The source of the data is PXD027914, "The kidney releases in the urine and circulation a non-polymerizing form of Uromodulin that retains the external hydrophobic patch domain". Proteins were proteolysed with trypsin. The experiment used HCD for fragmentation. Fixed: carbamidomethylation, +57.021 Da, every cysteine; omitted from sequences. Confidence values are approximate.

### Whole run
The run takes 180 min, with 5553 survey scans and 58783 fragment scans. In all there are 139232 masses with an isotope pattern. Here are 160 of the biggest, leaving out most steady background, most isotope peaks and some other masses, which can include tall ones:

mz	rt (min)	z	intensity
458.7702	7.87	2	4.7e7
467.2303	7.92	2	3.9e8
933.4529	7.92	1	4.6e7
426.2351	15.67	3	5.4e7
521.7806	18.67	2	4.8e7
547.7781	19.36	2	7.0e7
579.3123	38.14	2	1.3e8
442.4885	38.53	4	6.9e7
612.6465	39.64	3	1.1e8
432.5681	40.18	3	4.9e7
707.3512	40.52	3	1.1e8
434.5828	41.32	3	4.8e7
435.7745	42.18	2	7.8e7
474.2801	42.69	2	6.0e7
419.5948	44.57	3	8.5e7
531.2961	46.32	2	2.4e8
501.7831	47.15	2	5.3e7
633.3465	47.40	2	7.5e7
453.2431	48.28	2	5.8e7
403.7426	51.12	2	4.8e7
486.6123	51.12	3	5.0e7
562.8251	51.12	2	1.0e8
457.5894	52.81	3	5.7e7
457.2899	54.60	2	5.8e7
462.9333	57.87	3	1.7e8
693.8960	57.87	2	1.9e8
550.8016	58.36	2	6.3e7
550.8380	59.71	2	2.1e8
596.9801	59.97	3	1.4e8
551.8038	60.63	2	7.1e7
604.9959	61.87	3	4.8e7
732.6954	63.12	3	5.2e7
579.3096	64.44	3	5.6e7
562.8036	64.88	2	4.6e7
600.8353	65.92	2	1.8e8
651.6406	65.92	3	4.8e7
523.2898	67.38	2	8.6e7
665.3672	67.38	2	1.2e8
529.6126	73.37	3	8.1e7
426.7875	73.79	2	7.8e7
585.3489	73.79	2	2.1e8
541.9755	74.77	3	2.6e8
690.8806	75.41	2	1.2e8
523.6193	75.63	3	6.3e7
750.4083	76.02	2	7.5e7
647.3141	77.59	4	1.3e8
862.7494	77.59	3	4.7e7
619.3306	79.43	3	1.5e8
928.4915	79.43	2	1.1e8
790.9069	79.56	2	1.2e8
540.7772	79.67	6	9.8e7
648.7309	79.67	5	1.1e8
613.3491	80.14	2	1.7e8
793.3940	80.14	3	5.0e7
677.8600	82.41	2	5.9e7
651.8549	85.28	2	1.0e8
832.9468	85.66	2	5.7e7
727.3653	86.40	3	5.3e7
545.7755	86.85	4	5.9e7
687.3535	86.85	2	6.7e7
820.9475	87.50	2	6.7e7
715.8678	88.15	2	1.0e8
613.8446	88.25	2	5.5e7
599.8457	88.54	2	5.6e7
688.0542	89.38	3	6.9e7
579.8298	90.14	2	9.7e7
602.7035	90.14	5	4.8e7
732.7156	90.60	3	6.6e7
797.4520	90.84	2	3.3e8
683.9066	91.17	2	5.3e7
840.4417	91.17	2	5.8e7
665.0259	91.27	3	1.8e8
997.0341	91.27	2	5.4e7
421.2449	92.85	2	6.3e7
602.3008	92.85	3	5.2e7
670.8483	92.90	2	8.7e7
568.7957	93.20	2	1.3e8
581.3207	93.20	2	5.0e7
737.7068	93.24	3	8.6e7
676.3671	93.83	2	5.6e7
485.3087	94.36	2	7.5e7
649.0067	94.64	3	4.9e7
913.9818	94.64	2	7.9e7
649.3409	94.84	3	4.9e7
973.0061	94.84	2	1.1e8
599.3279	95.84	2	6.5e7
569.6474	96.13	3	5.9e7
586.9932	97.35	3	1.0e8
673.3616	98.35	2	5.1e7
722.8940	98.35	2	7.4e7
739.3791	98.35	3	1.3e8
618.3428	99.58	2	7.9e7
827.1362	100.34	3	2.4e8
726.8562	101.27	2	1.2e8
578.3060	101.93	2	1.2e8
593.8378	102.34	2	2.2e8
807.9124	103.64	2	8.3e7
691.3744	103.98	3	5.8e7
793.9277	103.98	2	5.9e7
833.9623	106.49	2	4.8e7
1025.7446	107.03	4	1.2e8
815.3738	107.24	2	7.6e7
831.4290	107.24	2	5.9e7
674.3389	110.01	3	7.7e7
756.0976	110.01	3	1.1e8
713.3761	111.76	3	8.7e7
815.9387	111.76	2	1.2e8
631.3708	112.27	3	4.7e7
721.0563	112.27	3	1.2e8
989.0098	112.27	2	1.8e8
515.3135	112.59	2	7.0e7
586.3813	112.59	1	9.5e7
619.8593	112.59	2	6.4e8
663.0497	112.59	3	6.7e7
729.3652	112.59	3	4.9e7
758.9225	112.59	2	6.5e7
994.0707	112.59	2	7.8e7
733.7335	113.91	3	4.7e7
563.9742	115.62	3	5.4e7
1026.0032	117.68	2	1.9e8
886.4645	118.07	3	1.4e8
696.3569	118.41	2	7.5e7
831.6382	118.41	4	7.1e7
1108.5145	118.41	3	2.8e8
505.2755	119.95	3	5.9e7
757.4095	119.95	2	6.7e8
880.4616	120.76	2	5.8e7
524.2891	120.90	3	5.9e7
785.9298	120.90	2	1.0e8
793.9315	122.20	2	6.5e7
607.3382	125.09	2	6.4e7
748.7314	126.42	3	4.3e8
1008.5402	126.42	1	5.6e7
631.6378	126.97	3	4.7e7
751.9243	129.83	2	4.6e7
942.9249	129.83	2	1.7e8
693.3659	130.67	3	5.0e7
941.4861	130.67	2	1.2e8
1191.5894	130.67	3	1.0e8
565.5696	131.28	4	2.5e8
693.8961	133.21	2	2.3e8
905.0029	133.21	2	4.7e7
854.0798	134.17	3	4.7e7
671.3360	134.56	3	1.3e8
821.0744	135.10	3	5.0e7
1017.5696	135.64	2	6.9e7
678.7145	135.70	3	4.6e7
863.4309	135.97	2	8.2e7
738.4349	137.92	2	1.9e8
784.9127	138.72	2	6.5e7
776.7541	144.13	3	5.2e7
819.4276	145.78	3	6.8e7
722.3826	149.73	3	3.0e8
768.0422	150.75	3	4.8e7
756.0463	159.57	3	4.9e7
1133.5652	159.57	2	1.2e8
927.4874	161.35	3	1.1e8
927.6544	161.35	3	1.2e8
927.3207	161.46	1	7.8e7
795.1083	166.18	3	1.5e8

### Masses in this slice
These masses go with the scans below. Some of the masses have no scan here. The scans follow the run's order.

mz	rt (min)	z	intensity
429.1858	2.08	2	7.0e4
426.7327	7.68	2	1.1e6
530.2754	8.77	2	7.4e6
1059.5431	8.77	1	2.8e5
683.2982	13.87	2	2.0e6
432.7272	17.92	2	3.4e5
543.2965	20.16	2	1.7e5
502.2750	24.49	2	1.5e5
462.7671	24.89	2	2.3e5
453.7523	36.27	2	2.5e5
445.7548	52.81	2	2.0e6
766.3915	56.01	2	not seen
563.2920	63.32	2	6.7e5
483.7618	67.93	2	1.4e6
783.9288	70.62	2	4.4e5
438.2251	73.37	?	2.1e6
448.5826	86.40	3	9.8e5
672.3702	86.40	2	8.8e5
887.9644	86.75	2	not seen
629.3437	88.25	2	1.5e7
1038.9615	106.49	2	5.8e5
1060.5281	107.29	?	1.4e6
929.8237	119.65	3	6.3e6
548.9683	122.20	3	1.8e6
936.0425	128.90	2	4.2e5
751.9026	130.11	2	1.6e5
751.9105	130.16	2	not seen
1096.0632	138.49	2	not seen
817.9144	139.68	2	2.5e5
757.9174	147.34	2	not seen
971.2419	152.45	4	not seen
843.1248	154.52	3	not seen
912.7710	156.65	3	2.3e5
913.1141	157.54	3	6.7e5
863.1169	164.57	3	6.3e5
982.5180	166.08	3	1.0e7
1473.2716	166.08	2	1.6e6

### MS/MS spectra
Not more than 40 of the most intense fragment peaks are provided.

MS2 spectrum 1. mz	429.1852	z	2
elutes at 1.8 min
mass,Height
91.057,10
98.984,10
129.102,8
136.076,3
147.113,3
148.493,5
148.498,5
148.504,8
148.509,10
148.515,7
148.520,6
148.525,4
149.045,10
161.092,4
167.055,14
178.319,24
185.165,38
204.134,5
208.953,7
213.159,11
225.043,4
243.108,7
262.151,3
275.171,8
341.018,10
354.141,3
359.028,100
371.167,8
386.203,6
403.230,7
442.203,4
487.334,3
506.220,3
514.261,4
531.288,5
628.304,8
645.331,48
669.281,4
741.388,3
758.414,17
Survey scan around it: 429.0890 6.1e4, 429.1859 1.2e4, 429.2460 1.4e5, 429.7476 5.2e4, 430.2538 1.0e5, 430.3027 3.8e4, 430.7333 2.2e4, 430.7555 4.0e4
Sequence: TSYDDTR
Assignment confidence: toss-up
Peak assignments: 136.076 imm(Y) | 161.092 a(2) | 506.220 y(4) | 669.281 y(5)

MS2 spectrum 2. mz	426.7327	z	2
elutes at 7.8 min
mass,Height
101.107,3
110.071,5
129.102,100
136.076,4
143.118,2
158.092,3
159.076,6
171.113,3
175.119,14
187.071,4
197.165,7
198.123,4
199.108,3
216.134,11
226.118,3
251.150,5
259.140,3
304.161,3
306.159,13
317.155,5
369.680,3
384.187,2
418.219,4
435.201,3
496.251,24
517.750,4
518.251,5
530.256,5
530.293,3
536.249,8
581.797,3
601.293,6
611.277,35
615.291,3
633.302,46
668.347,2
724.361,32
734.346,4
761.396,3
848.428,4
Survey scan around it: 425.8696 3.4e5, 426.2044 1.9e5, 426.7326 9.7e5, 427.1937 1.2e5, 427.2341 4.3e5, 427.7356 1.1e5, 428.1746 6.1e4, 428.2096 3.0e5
Sequence: KLDGYTR
Assignment confidence: near certain
Peak assignments: 101.107 a(1) | 136.076 imm(Y) | 158.092 y(1)-NH3 | 175.119 y(1) | 199.108 b(4)-NH3^2 | 259.140 y(2)-NH3 | 418.219 p-NH3^2 | 496.251 y(4) | 611.277 y(5) | 724.361 y(6)

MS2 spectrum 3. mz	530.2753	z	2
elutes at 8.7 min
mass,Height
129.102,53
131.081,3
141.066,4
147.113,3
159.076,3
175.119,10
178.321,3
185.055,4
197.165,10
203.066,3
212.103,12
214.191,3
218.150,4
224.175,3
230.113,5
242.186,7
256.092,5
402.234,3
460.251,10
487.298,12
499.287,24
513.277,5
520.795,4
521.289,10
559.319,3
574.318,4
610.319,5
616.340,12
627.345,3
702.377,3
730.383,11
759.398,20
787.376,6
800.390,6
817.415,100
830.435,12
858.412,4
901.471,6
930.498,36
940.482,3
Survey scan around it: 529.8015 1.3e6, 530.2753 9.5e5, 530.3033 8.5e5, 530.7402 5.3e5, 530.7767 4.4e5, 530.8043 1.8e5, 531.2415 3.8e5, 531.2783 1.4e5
Sequence: GTAAGQQDIAK
Assignment confidence: near certain
Peak assignments: 129.102 y(1)-H2O | 131.081 a(2) | 141.066 b(2)-H2O | 147.113 y(1) | 159.076 b(2) | 212.103 b(3)-H2O | 218.150 y(2) | 230.113 b(3) | 574.318 y(5) | 702.377 y(6) | 759.398 y(7) | 830.435 y(8) | 901.471 y(9)

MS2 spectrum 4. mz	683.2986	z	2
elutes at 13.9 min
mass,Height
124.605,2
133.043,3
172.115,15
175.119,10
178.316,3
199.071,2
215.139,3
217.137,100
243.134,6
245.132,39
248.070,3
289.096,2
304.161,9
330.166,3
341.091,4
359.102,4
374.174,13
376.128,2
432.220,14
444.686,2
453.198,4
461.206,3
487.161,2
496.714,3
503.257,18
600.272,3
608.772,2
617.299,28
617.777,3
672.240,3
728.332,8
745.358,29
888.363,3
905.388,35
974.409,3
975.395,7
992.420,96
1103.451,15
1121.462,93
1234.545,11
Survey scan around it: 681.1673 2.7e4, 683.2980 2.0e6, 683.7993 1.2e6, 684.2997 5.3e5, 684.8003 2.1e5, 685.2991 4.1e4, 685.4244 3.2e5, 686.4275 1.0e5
Sequence: MLESCQNAQER
Assignment confidence: near certain
Peak assignments: 133.043 imm(C(cam)) | 175.119 y(1) | 215.139 int(LE-CO) | 217.137 a(2) | 243.134 int(LE) | 245.132 b(2) | 248.070 int(SC) | 289.096 int(CQ) | 304.161 y(2) | 330.166 int(LES) | 374.174 b(3) | 376.128 int(SCQ) | 432.220 y(3) | 444.686 y(7)-NH3^2 | 453.198 y(7)^2 | 461.206 b(4) | 496.714 y(8)^2 | 503.257 y(4) | 600.272 y(5)-NH3 | 608.772 y(10)-H2O^2 | 617.299 y(5) | 617.777 y(10)^2 | 728.332 y(6)-NH3 | 745.358 y(6) | 888.363 y(7)-NH3 | 905.388 y(7) | 974.409 y(8)-H2O | 975.395 y(8)-NH3 | 992.420 y(8) | 1103.451 y(9)-H2O | 1121.462 y(9) | 1234.545 y(10)

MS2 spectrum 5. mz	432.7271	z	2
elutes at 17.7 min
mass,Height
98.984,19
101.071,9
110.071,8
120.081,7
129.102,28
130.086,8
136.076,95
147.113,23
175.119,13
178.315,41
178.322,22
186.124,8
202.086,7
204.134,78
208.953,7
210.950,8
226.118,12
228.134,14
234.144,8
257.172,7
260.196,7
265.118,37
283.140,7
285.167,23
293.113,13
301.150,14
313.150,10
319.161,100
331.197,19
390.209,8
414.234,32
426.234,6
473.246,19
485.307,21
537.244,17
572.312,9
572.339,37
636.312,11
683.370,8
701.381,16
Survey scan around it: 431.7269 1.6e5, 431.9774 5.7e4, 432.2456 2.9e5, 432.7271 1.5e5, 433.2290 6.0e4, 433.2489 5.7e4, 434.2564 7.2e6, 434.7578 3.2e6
Sequence: YESPQIK
Assignment confidence: near certain
Peak assignments: 101.071 imm(Q) | 129.102 y(1)-H2O | 130.086 y(1)-NH3 | 136.076 imm(Y) | 147.113 y(1) | 260.196 y(2) | 265.118 a(2) | 293.113 b(2) | 313.150 int(SPQ) | 426.234 int(SPQI) | 485.307 y(4) | 572.339 y(5) | 683.370 y(6)-H2O | 701.381 y(6)

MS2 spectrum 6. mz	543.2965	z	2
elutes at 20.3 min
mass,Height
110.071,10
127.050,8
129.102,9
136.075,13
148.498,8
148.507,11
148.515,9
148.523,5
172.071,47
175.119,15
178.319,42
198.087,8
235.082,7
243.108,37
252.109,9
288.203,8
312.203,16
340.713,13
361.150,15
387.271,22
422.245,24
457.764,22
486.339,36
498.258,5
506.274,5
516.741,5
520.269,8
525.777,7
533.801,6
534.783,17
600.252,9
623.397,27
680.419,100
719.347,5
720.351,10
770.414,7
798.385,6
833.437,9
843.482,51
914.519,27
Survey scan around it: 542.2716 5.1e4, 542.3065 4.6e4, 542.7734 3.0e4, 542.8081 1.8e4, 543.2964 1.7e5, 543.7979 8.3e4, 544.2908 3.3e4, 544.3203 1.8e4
Sequence: GNAYGHVVLR
Assignment confidence: near certain
Peak assignments: 110.071 imm(H) | 136.075 imm(Y) | 172.071 b(2) | 175.119 y(1) | 243.108 b(3) | 288.203 y(2) | 312.203 y(5)^2 | 340.713 y(6)^2 | 387.271 y(3) | 422.245 y(7)^2 | 457.764 y(8)^2 | 486.339 y(4) | 506.274 y(9)-NH3^2 | 534.783 p-NH3^2 | 600.252 b(6) | 623.397 y(5) | 680.419 y(6) | 798.385 b(8) | 843.482 y(7) | 914.519 y(8)

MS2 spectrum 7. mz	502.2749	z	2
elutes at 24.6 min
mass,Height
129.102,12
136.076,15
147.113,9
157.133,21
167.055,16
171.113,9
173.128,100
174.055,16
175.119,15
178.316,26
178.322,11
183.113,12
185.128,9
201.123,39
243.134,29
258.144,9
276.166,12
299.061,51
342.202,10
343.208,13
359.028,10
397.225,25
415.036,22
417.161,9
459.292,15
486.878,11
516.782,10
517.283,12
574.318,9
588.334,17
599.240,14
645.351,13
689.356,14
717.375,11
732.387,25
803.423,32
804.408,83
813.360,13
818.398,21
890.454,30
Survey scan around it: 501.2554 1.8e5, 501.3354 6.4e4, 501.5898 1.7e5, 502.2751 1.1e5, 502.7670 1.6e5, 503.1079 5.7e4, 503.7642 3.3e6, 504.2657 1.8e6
Sequence: LSASADLQAK
Assignment confidence: near certain
Peak assignments: 129.102 y(1)-H2O | 147.113 y(1) | 173.128 a(2) | 183.113 b(2)-H2O | 201.123 b(2) | 459.292 y(4) | 574.318 y(5) | 645.351 y(6) | 732.387 y(7) | 803.423 y(8) | 890.454 y(9)

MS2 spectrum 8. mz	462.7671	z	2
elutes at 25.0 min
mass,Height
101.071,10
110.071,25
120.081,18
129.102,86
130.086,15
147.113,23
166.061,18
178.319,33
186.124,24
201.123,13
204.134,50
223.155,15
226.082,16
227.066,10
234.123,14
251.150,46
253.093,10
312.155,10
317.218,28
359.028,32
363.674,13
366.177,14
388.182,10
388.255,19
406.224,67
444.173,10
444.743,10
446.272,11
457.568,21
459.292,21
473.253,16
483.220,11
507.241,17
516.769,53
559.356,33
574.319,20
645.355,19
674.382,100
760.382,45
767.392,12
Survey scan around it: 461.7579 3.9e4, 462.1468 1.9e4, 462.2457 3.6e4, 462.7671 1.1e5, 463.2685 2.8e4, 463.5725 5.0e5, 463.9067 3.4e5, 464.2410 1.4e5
Sequence: LHDLLGTR
Assignment confidence: near certain
Peak assignments: 110.071 imm(H) | 223.155 a(2) | 251.150 b(2) | 366.177 b(3) | 406.224 y(7)^2 | 446.272 y(4) | 559.356 y(5) | 674.382 y(6)
Further peaks fit a co-eluting peptide: QDISGKDADAALGK, 3+, precursor 463.57. Ions: 147.113 y(1) | 204.134 y(2) | 317.218 y(3) | 388.255 y(4) | 459.292 y(5) | 574.319 y(6) | 645.355 y(7) | 760.382 y(8)

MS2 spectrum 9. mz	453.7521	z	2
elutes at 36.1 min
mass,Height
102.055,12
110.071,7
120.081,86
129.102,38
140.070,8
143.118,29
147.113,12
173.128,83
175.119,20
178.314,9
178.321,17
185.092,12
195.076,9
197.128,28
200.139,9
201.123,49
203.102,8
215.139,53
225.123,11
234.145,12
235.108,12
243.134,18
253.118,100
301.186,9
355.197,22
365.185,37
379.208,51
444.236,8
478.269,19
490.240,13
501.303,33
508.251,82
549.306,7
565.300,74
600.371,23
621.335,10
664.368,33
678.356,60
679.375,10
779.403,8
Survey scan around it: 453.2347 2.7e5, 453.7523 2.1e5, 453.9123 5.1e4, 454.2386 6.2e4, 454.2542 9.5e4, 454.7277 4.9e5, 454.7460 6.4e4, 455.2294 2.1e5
Sequence: ELVSIM[Oxidation]AK
Assignment confidence: near certain
Peak assignments: 102.055 a(1) | 129.102 y(1)-H2O | 147.113 y(1) | 200.139 y(2)-H2O | 201.123 y(2)-NH3 | 215.139 a(2) | 225.123 b(2)-H2O | 243.134 b(2) | 301.186 y(3)-CH4SO | 365.185 y(3) | 478.269 y(4) | 501.303 y(5)-CH4SO | 565.300 y(5) | 600.371 y(6)-CH4SO | 664.368 y(6)
Further peaks fit a co-eluting peptide: ETGIEGFR, 2+, precursor 454.73. Ions: 175.119 y(1) | 379.208 y(3) | 508.251 y(4) | 621.335 y(5) | 678.356 y(6) | 779.403 y(7)

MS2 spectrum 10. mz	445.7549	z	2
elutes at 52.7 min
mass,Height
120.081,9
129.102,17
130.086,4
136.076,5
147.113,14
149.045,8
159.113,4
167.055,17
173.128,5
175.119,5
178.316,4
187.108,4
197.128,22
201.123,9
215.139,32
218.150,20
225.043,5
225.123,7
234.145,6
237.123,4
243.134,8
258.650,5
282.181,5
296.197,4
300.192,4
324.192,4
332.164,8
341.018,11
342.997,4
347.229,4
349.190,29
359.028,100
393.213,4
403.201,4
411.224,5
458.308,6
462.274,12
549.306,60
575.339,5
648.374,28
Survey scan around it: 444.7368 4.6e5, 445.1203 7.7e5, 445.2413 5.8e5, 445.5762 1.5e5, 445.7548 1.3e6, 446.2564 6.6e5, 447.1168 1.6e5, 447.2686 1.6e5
Against scan 9, this peptide measures about 15.99 Da lighter. The peaks in common include scan 9's b(2) and y(1). Shifted by that mass: scan 9's y(3) to 349.190, y(4) to 462.274, y(5) to 549.306, y(6) to 648.374.
Sequence: ELVSIMAK
Assignment confidence: near certain
Peak assignments: 129.102 y(1)-H2O | 130.086 y(1)-NH3 | 147.113 y(1) | 159.113 int(VS-CO) | 187.108 int(VS) | 201.123 y(2)-NH3 | 215.139 a(2) | 218.150 y(2) | 225.123 b(2)-H2O | 243.134 b(2) | 282.181 int(LVS-H2O) | 300.192 int(LVS) | 324.192 b(3)-H2O | 332.164 y(3)-NH3 | 349.190 y(3) | 403.201 int(SIMA) | 411.224 b(4)-H2O | 462.274 y(4) | 549.306 y(5) | 648.374 y(6)

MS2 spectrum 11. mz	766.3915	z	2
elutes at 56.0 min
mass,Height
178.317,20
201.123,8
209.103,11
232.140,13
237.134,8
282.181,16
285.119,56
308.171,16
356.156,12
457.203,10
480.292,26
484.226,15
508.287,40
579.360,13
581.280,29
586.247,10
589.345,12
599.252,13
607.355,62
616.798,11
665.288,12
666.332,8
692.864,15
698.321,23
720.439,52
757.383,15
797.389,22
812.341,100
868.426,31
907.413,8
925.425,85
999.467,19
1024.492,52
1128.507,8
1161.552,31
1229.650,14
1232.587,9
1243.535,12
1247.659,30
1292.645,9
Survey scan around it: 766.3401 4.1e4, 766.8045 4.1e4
Sequence: LSVAHVLPEETAHE
Assignment confidence: near certain
Peak assignments: 201.123 b(2) | 209.103 int(AH) | 237.134 int(HV) | 282.181 b(3)-H2O | 285.119 y(2) | 308.171 int(VAH) | 356.156 y(3) | 457.203 y(4) | 480.292 a(5) | 508.287 b(5) | 579.360 a(6) | 581.280 y(10)^2 | 586.247 y(5) | 589.345 b(6)-H2O | 607.355 b(6) | 616.798 y(11)^2 | 665.288 int(PEETAH) | 666.332 y(12)^2 | 692.864 b(13)^2 | 720.439 b(7) | 757.383 p-H2O^2 | 812.341 y(7) | 907.413 y(8)-H2O | 925.425 y(8) | 1024.492 y(9) | 1161.552 y(10) | 1229.650 b(12)-H2O | 1232.587 y(11) | 1247.659 b(12)

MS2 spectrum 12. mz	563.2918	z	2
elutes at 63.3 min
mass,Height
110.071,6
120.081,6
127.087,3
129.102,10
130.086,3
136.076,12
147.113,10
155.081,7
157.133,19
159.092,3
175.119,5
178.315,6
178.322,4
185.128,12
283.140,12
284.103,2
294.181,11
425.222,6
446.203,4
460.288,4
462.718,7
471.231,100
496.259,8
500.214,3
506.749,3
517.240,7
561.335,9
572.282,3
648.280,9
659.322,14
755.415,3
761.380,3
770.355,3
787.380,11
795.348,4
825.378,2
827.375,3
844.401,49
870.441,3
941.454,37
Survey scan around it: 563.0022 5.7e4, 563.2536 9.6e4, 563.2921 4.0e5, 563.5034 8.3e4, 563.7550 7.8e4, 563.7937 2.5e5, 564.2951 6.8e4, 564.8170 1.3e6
Sequence: LAPGQYAMFK
Assignment confidence: near certain
Peak assignments: 120.081 imm(F) | 127.087 int(PG-CO) | 129.102 y(1)-H2O | 130.086 y(1)-NH3 | 136.076 imm(Y) | 147.113 y(1) | 155.081 int(PG) | 157.133 a(2) | 185.128 b(2) | 283.140 int(PGQ) | 294.181 y(2) | 425.222 y(3) | 446.203 int(PGQY) | 462.718 y(8)-NH3^2 | 471.231 y(8)^2 | 496.259 y(4) | 506.749 y(9)^2 | 517.240 int(PGQYA) | 648.280 int(PGQYAM) | 659.322 y(5) | 770.355 y(6)-NH3 | 787.380 y(6) | 827.375 y(7)-NH3 | 844.401 y(7) | 941.454 y(8)

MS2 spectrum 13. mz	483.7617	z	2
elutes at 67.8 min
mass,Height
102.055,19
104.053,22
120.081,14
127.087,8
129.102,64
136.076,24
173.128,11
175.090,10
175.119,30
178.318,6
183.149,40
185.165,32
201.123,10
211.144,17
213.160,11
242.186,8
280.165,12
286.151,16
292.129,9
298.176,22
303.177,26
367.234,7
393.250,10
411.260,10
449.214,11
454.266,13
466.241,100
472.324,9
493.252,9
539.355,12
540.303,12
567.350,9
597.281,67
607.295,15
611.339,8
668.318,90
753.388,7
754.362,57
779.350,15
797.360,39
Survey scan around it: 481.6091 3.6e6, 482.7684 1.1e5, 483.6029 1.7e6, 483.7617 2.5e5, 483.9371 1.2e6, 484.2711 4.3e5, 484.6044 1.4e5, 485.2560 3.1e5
Sequence: LVFNFNGR
Assignment confidence: near certain
Peak assignments: 120.081 imm(F) | 175.119 y(1) | 185.165 a(2) | 213.160 b(2) | 493.252 y(4) | 607.295 y(5) | 754.362 y(6)

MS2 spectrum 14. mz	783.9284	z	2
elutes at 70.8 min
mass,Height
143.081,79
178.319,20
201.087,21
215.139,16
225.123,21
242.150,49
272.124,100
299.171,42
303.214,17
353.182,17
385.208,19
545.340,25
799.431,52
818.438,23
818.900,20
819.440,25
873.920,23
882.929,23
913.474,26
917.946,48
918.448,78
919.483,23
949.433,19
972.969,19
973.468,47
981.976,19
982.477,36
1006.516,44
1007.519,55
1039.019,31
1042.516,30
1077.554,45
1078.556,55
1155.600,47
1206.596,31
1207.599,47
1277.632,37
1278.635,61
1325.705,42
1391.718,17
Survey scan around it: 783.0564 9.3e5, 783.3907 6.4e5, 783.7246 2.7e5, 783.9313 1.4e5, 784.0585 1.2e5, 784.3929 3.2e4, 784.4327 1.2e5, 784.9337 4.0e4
Sequence: IQGILENPANIQEK
Assignment confidence: very likely
Peak assignments: 225.123 b(2)-NH3 | 242.150 b(2) | 299.171 b(3) | 799.431 y(7) | 913.474 y(8) | 919.483 b(9)-NH3 | 1042.516 y(9) | 1155.600 y(10) | 1325.705 y(12)
Further peaks fit a co-eluting peptide: AAELQAQDELAEASTGTDLERK, 3+, precursor 782.72. Ions: 143.081 b(2) | 272.124 b(3) | 303.214 y(2) | 385.208 b(4) | 545.340 y(4) | 818.438 y(7) | 1006.516 y(9) | 1077.554 y(10) | 1206.596 y(11) | 1277.632 y(12)

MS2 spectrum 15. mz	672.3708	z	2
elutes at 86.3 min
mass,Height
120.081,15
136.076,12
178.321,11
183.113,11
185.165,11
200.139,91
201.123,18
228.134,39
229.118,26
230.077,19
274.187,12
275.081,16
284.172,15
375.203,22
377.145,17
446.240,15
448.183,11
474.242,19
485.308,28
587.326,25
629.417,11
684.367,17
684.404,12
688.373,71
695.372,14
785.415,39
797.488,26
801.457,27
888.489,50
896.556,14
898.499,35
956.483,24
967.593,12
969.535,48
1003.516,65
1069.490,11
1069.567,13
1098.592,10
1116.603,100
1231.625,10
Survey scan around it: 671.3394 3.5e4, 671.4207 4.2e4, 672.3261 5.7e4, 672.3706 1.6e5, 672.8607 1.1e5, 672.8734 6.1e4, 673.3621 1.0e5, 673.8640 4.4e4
Sequence: NIFALTSALEHK
Assignment confidence: near certain
Peak assignments: 120.081 imm(F) | 200.139 a(2) | 228.134 b(2) | 284.172 y(2) | 375.203 b(3) | 446.240 b(4) | 684.367 y(6) | 785.415 y(7) | 898.499 y(8) | 969.535 y(9) | 1098.592 y(10)-H2O | 1116.603 y(10)
Further peaks fit a co-eluting peptide: LDIDSLTINNAR, 2+, precursor 672.86. Ions: 229.118 b(2) | 474.242 y(4) | 587.326 y(5) | 688.373 y(6) | 801.457 y(7) | 888.489 y(8) | 1003.516 y(9) | 1231.625 y(11)

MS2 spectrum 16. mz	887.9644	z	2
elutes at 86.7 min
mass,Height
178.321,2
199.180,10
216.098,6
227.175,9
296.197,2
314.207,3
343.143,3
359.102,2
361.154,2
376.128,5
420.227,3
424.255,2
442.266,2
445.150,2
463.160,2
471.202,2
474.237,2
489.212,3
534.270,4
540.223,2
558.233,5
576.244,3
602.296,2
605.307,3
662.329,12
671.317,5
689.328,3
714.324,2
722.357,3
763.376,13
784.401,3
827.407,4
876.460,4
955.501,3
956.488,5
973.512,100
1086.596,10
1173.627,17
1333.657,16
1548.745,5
Sequence: LLSQCSLPLTGANCIK
Assignment confidence: near certain
Peak assignments: 199.180 a(2) | 216.098 int(SQ) | 227.175 b(2) | 296.197 b(3)-H2O | 314.207 b(3) | 343.143 int(CSL-H2O) | 361.154 int(CSL) | 376.128 int(SQC) | 420.227 y(3) | 424.255 b(4)-H2O | 442.266 b(4) | 463.160 int(SQCS) | 489.212 int(LSQC) | 534.270 y(4) | 602.296 b(5) | 605.307 y(5) | 662.329 y(6) | 671.317 b(6)-H2O | 689.328 b(6) | 722.357 y(13)-H2O^2 | 763.376 y(7) | 784.401 b(7)-H2O | 876.460 y(8) | 955.501 y(9)-H2O | 956.488 y(9)-NH3 | 973.512 y(9) | 1086.596 y(10) | 1173.627 y(11) | 1333.657 y(12) | 1548.745 y(14)

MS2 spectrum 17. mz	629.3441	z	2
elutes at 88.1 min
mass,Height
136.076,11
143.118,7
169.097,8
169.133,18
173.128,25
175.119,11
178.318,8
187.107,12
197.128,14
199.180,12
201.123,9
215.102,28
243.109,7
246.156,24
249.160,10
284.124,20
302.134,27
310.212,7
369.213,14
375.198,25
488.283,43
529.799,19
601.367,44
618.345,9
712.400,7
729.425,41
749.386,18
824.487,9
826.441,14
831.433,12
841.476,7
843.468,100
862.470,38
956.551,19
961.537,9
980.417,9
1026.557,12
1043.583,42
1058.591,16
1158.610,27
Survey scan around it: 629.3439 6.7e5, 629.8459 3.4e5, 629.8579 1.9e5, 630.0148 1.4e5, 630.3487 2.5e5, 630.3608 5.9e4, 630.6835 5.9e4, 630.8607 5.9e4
Sequence: VDSLNQLLEAR
Assignment confidence: near certain
Peak assignments: 175.119 y(1) | 187.107 a(2) | 215.102 b(2) | 243.109 int(NQ) | 246.156 y(2) | 284.124 b(3)-H2O | 302.134 b(3) | 375.198 y(3) | 488.283 y(4) | 601.367 y(5) | 712.400 y(6)-NH3 | 729.425 y(6) | 826.441 y(7)-NH3 | 843.468 y(7) | 956.551 y(8) | 1026.557 y(9)-NH3 | 1043.583 y(9) | 1158.610 y(10)
Further peaks fit a co-eluting peptide: SLPVLMVTAEAK, 2+, precursor 629.86. Ions: 201.123 b(2) | 618.345 y(6) | 749.386 y(7) | 862.470 y(8) | 961.537 y(9) | 1058.591 y(10)

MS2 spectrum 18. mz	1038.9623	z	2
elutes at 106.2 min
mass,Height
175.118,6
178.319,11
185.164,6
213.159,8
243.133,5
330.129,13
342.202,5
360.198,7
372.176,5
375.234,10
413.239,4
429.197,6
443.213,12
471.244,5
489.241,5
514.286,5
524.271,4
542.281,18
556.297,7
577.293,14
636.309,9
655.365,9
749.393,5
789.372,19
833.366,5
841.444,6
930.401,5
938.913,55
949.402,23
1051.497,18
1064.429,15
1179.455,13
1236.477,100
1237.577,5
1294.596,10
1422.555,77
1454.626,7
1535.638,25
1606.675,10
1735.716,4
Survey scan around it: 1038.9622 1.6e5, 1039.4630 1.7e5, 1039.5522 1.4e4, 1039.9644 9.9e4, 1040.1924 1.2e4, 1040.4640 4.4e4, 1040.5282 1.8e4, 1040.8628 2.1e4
Sequence: unidentified

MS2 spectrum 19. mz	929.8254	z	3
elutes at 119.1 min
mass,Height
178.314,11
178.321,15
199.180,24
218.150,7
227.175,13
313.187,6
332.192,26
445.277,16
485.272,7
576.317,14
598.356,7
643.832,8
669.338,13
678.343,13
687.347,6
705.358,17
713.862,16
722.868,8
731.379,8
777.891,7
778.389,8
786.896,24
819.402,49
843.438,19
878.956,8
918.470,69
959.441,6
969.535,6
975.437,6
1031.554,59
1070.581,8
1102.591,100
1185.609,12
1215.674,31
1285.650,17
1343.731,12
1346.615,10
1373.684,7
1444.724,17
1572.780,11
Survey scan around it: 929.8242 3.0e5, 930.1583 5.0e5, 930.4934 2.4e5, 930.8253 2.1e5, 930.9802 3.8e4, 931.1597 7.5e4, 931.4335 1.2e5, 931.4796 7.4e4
Sequence: LISNGIKNETDTSAQIAIVNEMINAK
Assignment confidence: near certain
Peak assignments: 199.180 a(2) | 218.150 y(2) | 227.175 b(2) | 313.187 int(AQI) | 332.192 y(3) | 445.277 y(4) | 485.272 b(5) | 576.317 y(5) | 598.356 b(6) | 643.832 b(12)^2 | 678.343 b(13)-H2O^2 | 687.347 b(13)^2 | 705.358 y(6) | 713.862 b(14)-H2O^2 | 722.868 b(14)^2 | 777.891 b(15)-H2O^2 | 778.389 b(15)-NH3^2 | 786.896 b(15)^2 | 819.402 y(7) | 843.438 b(16)^2 | 878.956 b(17)^2 | 918.470 y(8) | 969.535 b(9) | 1031.554 y(9) | 1070.581 b(10) | 1102.591 y(10) | 1185.609 b(11) | 1215.674 y(11) | 1285.650 b(24)^2 | 1343.731 y(12) | 1373.684 b(13) | 1444.724 b(14) | 1572.780 b(15)

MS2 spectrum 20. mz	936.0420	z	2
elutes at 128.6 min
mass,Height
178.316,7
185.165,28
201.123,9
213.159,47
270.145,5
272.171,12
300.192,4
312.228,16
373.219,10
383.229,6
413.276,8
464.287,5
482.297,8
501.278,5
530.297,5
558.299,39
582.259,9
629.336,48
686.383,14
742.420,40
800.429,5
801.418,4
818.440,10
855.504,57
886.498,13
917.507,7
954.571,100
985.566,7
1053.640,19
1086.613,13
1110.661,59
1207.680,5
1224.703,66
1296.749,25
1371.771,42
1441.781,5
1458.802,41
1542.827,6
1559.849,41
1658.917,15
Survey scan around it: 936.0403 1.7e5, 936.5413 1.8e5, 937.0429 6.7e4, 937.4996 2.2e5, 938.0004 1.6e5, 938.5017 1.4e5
Sequence: IVVTSFNGVVLLAGQTPR
Assignment confidence: near certain
Peak assignments: 185.165 a(2) | 201.123 int(VT) | 213.159 b(2) | 272.171 y(2) | 300.192 int(VVT) | 312.228 b(3) | 373.219 y(3) | 413.276 b(4) | 482.297 b(5)-H2O | 501.278 y(4) | 558.299 y(5) | 629.336 y(6) | 742.420 y(7) | 800.429 b(8)-H2O | 801.418 b(8)-NH3 | 818.440 b(8) | 855.504 y(8) | 917.507 b(9) | 954.571 y(9) | 1053.640 y(10) | 1110.661 y(11) | 1207.680 y(12)-NH3 | 1224.703 y(12) | 1296.749 b(13)-NH3 | 1371.771 y(13) | 1441.781 y(14)-NH3 | 1458.802 y(14) | 1542.827 y(15)-NH3 | 1559.849 y(15) | 1658.917 y(16)

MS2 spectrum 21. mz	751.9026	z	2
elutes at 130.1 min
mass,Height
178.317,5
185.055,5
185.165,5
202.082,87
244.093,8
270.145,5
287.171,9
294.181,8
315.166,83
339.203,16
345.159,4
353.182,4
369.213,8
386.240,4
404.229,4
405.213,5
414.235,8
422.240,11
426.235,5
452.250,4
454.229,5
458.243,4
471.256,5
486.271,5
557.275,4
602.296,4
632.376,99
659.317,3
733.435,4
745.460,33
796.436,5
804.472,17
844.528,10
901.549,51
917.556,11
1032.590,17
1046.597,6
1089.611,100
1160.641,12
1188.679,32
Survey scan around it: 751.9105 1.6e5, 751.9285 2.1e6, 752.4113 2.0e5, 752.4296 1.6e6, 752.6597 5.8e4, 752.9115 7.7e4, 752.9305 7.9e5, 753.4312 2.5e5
Sequence: GADVNEIANAFLLR
Assignment confidence: very likely
Peak assignments: 244.093 b(3) | 733.435 y(6) | 804.472 y(7) | 917.556 y(8) | 1046.597 y(9) | 1160.641 y(10)

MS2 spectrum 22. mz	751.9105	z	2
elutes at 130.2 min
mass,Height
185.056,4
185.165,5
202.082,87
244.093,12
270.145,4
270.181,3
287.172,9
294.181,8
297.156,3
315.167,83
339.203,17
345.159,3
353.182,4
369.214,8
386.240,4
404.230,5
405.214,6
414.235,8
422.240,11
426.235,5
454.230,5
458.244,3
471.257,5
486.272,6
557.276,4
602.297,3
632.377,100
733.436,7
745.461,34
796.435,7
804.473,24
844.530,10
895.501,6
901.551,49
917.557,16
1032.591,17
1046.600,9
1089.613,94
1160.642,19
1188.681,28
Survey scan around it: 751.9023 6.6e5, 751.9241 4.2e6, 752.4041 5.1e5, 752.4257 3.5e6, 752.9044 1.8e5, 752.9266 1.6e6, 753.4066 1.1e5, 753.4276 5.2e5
Same precursor as scan 21 and at about the same time. The peaks in common include scan 21's b(3), y(6), y(7), y(8), y(9) and y(10).
Sequence: GADVNEIANAFLLR
Assignment confidence: very likely
Peak assignments: 244.093 b(3) | 733.436 y(6) | 804.473 y(7) | 917.557 y(8) | 1046.600 y(9) | 1160.642 y(10)

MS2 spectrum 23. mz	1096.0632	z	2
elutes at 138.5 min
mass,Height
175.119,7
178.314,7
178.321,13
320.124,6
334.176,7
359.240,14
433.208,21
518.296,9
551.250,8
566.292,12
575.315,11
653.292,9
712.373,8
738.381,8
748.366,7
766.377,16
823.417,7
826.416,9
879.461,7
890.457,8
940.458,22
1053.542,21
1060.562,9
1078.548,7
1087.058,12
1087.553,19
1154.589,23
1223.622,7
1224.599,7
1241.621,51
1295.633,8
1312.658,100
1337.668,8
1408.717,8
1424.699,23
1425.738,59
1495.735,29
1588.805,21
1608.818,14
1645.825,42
Sequence: LGFDLGYIASTLNNHTDIAR
Assignment confidence: near certain
Peak assignments: 175.119 y(1) | 320.124 int(GFD) | 334.176 int(LGY) | 359.240 y(3) | 433.208 b(4) | 575.315 y(5) | 712.373 y(6) | 738.381 a(7) | 748.366 b(7)-H2O | 766.377 b(7) | 823.417 y(15)^2 | 826.416 y(7) | 879.461 b(8) | 940.458 y(8) | 1053.542 y(9) | 1087.058 p-H2O^2 | 1087.553 p-NH3^2 | 1154.589 y(10) | 1224.599 y(11)-NH3 | 1241.621 y(11) | 1295.633 y(12)-NH3 | 1312.658 y(12) | 1408.717 y(13)-NH3 | 1425.738 y(13) | 1588.805 y(14) | 1645.825 y(15)

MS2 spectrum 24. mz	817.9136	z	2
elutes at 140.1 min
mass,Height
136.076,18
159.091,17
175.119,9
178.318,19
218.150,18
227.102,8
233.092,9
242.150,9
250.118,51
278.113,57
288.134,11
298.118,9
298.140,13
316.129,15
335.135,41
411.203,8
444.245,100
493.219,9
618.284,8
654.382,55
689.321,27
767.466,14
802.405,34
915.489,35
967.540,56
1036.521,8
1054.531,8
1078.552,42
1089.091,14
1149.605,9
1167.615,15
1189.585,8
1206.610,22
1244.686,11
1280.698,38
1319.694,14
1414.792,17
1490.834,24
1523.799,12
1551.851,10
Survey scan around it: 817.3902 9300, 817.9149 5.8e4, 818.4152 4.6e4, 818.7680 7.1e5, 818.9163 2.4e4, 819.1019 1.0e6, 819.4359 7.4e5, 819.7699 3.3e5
Sequence: EWLQYLLANDVDR
Assignment confidence: near certain
Peak assignments: 136.076 imm(Y) | 159.091 imm(W) | 175.119 y(1) | 288.134 a(2) | 298.118 b(2)-H2O | 316.129 b(2) | 411.203 b(3)-H2O | 618.284 y(5) | 689.321 y(6) | 802.405 y(7) | 915.489 y(8) | 1078.552 y(9) | 1189.585 y(10)-NH3 | 1206.610 y(10) | 1319.694 y(11)
Further peaks fit a co-eluting peptide: NYGWPLATHGINYSLLPIPEAK, 3+, precursor 818.77. Ions: 218.150 y(2) | 278.113 b(2) | 335.135 b(3) | 444.245 y(4) | 654.382 y(6) | 767.466 y(7) | 1244.686 y(11) | 1414.792 y(13) | 1551.851 y(14)

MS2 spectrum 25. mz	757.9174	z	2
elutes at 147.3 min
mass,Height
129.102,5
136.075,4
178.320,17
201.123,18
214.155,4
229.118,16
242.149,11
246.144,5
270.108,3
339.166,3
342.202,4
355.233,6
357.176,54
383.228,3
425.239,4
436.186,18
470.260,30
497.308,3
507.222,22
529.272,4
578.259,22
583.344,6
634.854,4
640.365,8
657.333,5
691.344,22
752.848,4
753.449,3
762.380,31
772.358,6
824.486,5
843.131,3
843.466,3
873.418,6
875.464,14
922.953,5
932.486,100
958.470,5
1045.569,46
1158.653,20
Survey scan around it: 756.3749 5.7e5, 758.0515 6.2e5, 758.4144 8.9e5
Sequence: DLQLLGLALAACEK
Assignment confidence: near certain
Peak assignments: 129.102 y(1)-H2O | 201.123 a(2) | 214.155 int(LQ-CO) | 229.118 b(2) | 242.149 int(LQ) | 339.166 b(3)-H2O | 355.233 int(LQL) | 357.176 b(3) | 436.186 y(3) | 470.260 b(4) | 507.222 y(4) | 578.259 y(5) | 583.344 b(5) | 634.854 y(12)-H2O^2 | 640.365 b(6) | 691.344 y(6) | 753.449 b(7) | 762.380 y(7) | 824.486 b(8) | 875.464 y(8) | 932.486 y(9) | 1045.569 y(10) | 1158.653 y(11)

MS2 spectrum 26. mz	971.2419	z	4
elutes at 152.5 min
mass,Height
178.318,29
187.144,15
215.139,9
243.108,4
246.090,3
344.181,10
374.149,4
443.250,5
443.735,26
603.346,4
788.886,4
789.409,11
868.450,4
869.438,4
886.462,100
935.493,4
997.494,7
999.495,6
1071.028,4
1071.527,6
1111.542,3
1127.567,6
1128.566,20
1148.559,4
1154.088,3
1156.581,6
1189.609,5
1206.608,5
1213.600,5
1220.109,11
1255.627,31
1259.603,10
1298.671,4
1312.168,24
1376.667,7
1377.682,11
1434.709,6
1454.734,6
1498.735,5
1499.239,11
Sequence: TLEVLGVHCFGYQASEIVHIGQAIMNQPGEQNTLK
Assignment confidence: near certain
Peak assignments: 187.144 a(2) | 215.139 b(2) | 243.108 int(NQ) | 246.090 int(MN) | 344.181 b(3) | 374.149 int(MNQ) | 443.250 b(4) | 443.735 y(8)^2 | 603.346 y(5) | 789.409 y(7) | 868.450 y(8)-H2O | 869.438 y(8)-NH3 | 886.462 y(8) | 997.494 y(9)-NH3 | 999.495 b(27)^3 | 1071.028 b(19)^2 | 1071.527 b(19)^2 isotope | 1111.542 y(10)-NH3 | 1127.567 b(20)^2 | 1128.566 y(10) | 1154.088 y(21)^2 | 1156.581 b(10) | 1189.609 y(22)^2 | 1213.600 b(11) | 1220.109 b(22)^2 | 1255.627 b(23)^2 | 1259.603 y(11) | 1312.168 b(24)^2 | 1376.667 b(12) | 1377.682 b(25)^2 | 1434.709 b(26)^2 | 1498.735 b(27)^2 | 1499.239 b(27)^2 isotope

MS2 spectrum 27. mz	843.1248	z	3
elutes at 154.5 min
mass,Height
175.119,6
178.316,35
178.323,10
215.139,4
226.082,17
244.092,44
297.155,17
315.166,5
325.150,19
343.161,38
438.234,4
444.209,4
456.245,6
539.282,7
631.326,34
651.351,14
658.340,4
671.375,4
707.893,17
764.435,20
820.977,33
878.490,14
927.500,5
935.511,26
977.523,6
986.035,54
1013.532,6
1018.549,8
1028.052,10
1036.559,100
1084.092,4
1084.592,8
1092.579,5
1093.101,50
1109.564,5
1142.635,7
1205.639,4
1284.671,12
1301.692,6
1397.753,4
Sequence: ENVLTTNDLILPVFVLDGENRR
Assignment confidence: near certain
Peak assignments: 175.119 y(1) | 215.139 int(LT) | 226.082 b(2)-H2O | 244.092 b(2) | 315.166 a(3) | 325.150 b(3)-H2O | 343.161 b(3) | 438.234 b(4)-H2O | 444.209 int(TNDL) | 456.245 b(4) | 539.282 b(5)-H2O | 631.326 y(5) | 651.351 y(11)^2 | 658.340 b(6) | 671.375 int(PVFVLD) | 707.893 y(12)^2 | 764.435 y(13)^2 | 820.977 y(14)^2 | 878.490 y(15)^2 | 935.511 y(16)^2 | 977.523 y(17)-NH3^2 | 986.035 y(17)^2 | 1028.052 y(18)-NH3^2 | 1036.559 y(18)^2 | 1084.092 y(19)-H2O^2 | 1084.592 y(19)-NH3^2 | 1093.101 y(19)^2 | 1142.635 y(20)^2 | 1284.671 y(11)-NH3 | 1301.692 y(11) | 1397.753 y(12)-NH3

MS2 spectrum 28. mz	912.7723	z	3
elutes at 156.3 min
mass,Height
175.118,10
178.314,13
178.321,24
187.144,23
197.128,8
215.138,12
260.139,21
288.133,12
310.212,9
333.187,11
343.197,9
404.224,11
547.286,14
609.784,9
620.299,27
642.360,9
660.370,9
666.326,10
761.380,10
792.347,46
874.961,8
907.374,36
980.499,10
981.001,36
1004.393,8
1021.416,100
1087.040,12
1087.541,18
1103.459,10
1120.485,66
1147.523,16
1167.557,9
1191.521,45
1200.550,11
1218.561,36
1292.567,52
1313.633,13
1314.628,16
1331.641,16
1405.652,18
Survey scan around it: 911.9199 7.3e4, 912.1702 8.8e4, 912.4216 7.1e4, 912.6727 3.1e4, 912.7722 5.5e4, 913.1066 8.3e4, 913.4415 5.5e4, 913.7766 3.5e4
Sequence: TIQGFLGDEGEALLTAVNDGDSEASAR
Assignment confidence: near certain
Peak assignments: 175.118 y(1) | 187.144 a(2) | 197.128 b(2)-H2O | 215.138 b(2) | 333.187 y(3) | 343.197 b(3) | 404.224 y(4) | 547.286 b(5) | 620.299 y(6) | 642.360 b(6)-H2O | 660.370 b(6) | 792.347 y(8) | 907.374 y(9) | 1004.393 y(10)-NH3 | 1021.416 y(10) | 1103.459 y(11)-NH3 | 1120.485 y(11) | 1147.523 b(11) | 1191.521 y(12) | 1200.550 b(12)-H2O | 1218.561 b(12) | 1292.567 y(13) | 1313.633 b(13)-H2O | 1314.628 b(13)-NH3 | 1331.641 b(13) | 1405.652 y(14)

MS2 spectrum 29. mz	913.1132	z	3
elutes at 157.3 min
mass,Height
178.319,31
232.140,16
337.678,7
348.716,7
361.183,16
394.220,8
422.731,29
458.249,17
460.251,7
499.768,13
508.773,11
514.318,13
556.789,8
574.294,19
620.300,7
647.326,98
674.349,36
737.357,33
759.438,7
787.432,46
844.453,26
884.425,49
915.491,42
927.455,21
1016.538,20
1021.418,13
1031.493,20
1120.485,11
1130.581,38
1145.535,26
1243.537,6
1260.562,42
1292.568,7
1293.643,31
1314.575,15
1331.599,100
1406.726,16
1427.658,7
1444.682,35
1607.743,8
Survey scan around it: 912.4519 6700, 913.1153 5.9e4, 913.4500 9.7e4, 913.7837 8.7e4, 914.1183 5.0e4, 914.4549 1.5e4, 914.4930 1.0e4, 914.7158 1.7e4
Sequence: TIQGFLGDEGEALLTAVNDGDSEASAR at M+1
Assignment confidence: toss-up
Peak assignments: 620.300 y(6) | 1021.418 y(10) | 1120.485 y(11) | 1292.568 y(13)

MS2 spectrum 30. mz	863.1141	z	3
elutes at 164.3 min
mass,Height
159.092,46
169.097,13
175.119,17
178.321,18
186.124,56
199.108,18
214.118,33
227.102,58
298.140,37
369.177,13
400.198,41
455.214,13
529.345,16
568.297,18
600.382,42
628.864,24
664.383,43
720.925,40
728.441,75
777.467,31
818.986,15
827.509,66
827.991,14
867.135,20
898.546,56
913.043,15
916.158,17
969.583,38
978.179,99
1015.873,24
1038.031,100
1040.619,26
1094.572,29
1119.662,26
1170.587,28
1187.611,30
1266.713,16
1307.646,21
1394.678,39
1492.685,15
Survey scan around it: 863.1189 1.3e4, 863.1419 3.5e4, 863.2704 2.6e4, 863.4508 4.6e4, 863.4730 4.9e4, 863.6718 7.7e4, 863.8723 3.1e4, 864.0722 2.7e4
Sequence: NVWLPEVELISHGLSNYVTFNR
Assignment confidence: very likely
Peak assignments: 159.092 imm(W) | 175.119 y(1) | 186.124 a(2) | 214.118 b(2) | 400.198 b(3) | 455.214 int(PEVE) | 568.297 int(PEVEL) | 1038.031 y(18)^2 | 1094.572 y(19)^2 | 1170.587 y(10) | 1187.611 y(20)^2 | 1307.646 y(11) | 1394.678 y(12)

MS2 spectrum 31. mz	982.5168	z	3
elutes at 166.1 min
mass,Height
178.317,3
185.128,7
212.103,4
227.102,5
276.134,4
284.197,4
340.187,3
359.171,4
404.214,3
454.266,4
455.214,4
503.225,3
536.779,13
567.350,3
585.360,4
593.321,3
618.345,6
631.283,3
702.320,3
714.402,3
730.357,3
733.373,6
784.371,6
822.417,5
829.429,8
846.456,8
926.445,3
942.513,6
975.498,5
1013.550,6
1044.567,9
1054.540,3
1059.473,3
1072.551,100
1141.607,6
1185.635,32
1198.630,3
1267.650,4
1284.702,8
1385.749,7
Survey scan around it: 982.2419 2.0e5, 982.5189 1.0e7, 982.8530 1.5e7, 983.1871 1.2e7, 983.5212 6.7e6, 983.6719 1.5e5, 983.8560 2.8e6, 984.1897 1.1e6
Sequence: LAVSTLEDLAQGSFQTVIPEIDTLDAAK
Assignment confidence: near certain
Peak assignments: 185.128 b(2) | 227.102 int(PE) | 276.134 int(FQ) | 284.197 b(3) | 340.187 int(IPE) | 404.214 y(4) | 454.266 b(5)-H2O | 455.214 int(PEID) | 536.779 y(10)^2 | 567.350 b(6)-H2O | 585.360 b(6) | 593.321 y(11)^2 | 618.345 y(6) | 714.402 b(7) | 733.373 y(7) | 829.429 b(8) | 846.456 y(8) | 942.513 b(9) | 975.498 y(9) | 1013.550 b(10) | 1054.540 y(10)-H2O | 1072.551 y(10) | 1141.607 b(11) | 1185.635 y(11) | 1198.630 b(12) | 1267.650 b(13)-H2O | 1284.702 y(12) | 1385.749 y(13)

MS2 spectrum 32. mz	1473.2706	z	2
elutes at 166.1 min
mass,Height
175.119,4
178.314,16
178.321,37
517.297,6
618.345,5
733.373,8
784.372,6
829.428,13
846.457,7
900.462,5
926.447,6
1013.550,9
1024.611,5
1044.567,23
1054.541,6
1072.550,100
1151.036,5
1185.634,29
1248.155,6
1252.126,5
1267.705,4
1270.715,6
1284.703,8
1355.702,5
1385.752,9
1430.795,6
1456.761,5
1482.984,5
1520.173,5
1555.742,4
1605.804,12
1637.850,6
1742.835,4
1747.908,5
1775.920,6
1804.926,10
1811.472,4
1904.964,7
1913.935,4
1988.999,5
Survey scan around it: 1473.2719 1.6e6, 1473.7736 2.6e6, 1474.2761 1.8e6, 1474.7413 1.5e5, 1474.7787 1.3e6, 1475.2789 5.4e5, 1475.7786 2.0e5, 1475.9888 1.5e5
Same neutral mass as scan 31, at another charge and at about the same time. The peaks in common include that scan's b(10), y(6), y(7), y(8), y(10), y(11), y(12) and y(13).
Sequence: LAVSTLEDLAQGSFQTVIPEIDTLDAAK
Assignment confidence: very likely
Peak assignments: 517.297 y(5) | 618.345 y(6) | 733.373 y(7) | 829.428 b(8) | 846.457 y(8) | 1013.550 b(10) | 1054.541 y(10)-H2O | 1072.550 y(10) | 1185.634 y(11) | 1284.703 y(12) | 1385.752 y(13) | 1747.908 y(16) | 1804.926 y(17)

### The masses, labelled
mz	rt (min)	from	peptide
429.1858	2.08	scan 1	TSYDDTR (uncertain)
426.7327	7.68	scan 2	KLDGYTR
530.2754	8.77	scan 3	GTAAGQQDIAK
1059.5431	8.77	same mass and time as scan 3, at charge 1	GTAAGQQDIAK
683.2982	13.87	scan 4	MLESCQNAQER
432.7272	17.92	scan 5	YESPQIK
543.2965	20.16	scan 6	GNAYGHVVLR
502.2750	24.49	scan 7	LSASADLQAK
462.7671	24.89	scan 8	LHDLLGTR
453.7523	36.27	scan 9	ELVSIM[Oxidation]AK
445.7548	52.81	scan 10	ELVSIMAK
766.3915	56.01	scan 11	LSVAHVLPEETAHE
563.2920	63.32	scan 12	LAPGQYAMFK
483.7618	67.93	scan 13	LVFNFNGR
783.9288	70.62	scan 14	IQGILENPANIQEK
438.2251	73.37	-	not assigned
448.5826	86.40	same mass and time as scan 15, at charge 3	NIFALTSALEHK
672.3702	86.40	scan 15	NIFALTSALEHK
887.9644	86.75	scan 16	LLSQCSLPLTGANCIK
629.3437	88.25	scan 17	VDSLNQLLEAR
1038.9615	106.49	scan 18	not assigned
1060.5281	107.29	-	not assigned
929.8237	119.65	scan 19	LISNGIKNETDTSAQIAIVNEMINAK
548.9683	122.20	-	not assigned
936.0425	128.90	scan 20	IVVTSFNGVVLLAGQTPR
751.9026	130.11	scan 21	GADVNEIANAFLLR
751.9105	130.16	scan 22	GADVNEIANAFLLR
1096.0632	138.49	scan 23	LGFDLGYIASTLNNHTDIAR
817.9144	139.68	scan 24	EWLQYLLANDVDR
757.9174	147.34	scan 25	DLQLLGLALAACEK
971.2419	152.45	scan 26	TLEVLGVHCFGYQASEIVHIGQAIMNQPGEQNTLK
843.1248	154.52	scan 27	ENVLTTNDLILPVFVLDGENRR
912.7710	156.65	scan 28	TIQGFLGDEGEALLTAVNDGDSEASAR
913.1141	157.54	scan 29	TIQGFLGDEGEALLTAVNDGDSEASAR at M+1 (uncertain)
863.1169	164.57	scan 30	NVWLPEVELISHGLSNYVTFNR
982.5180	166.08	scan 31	LAVSTLEDLAQGSFQTVIPEIDTLDAAK
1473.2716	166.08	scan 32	LAVSTLEDLAQGSFQTVIPEIDTLDAAK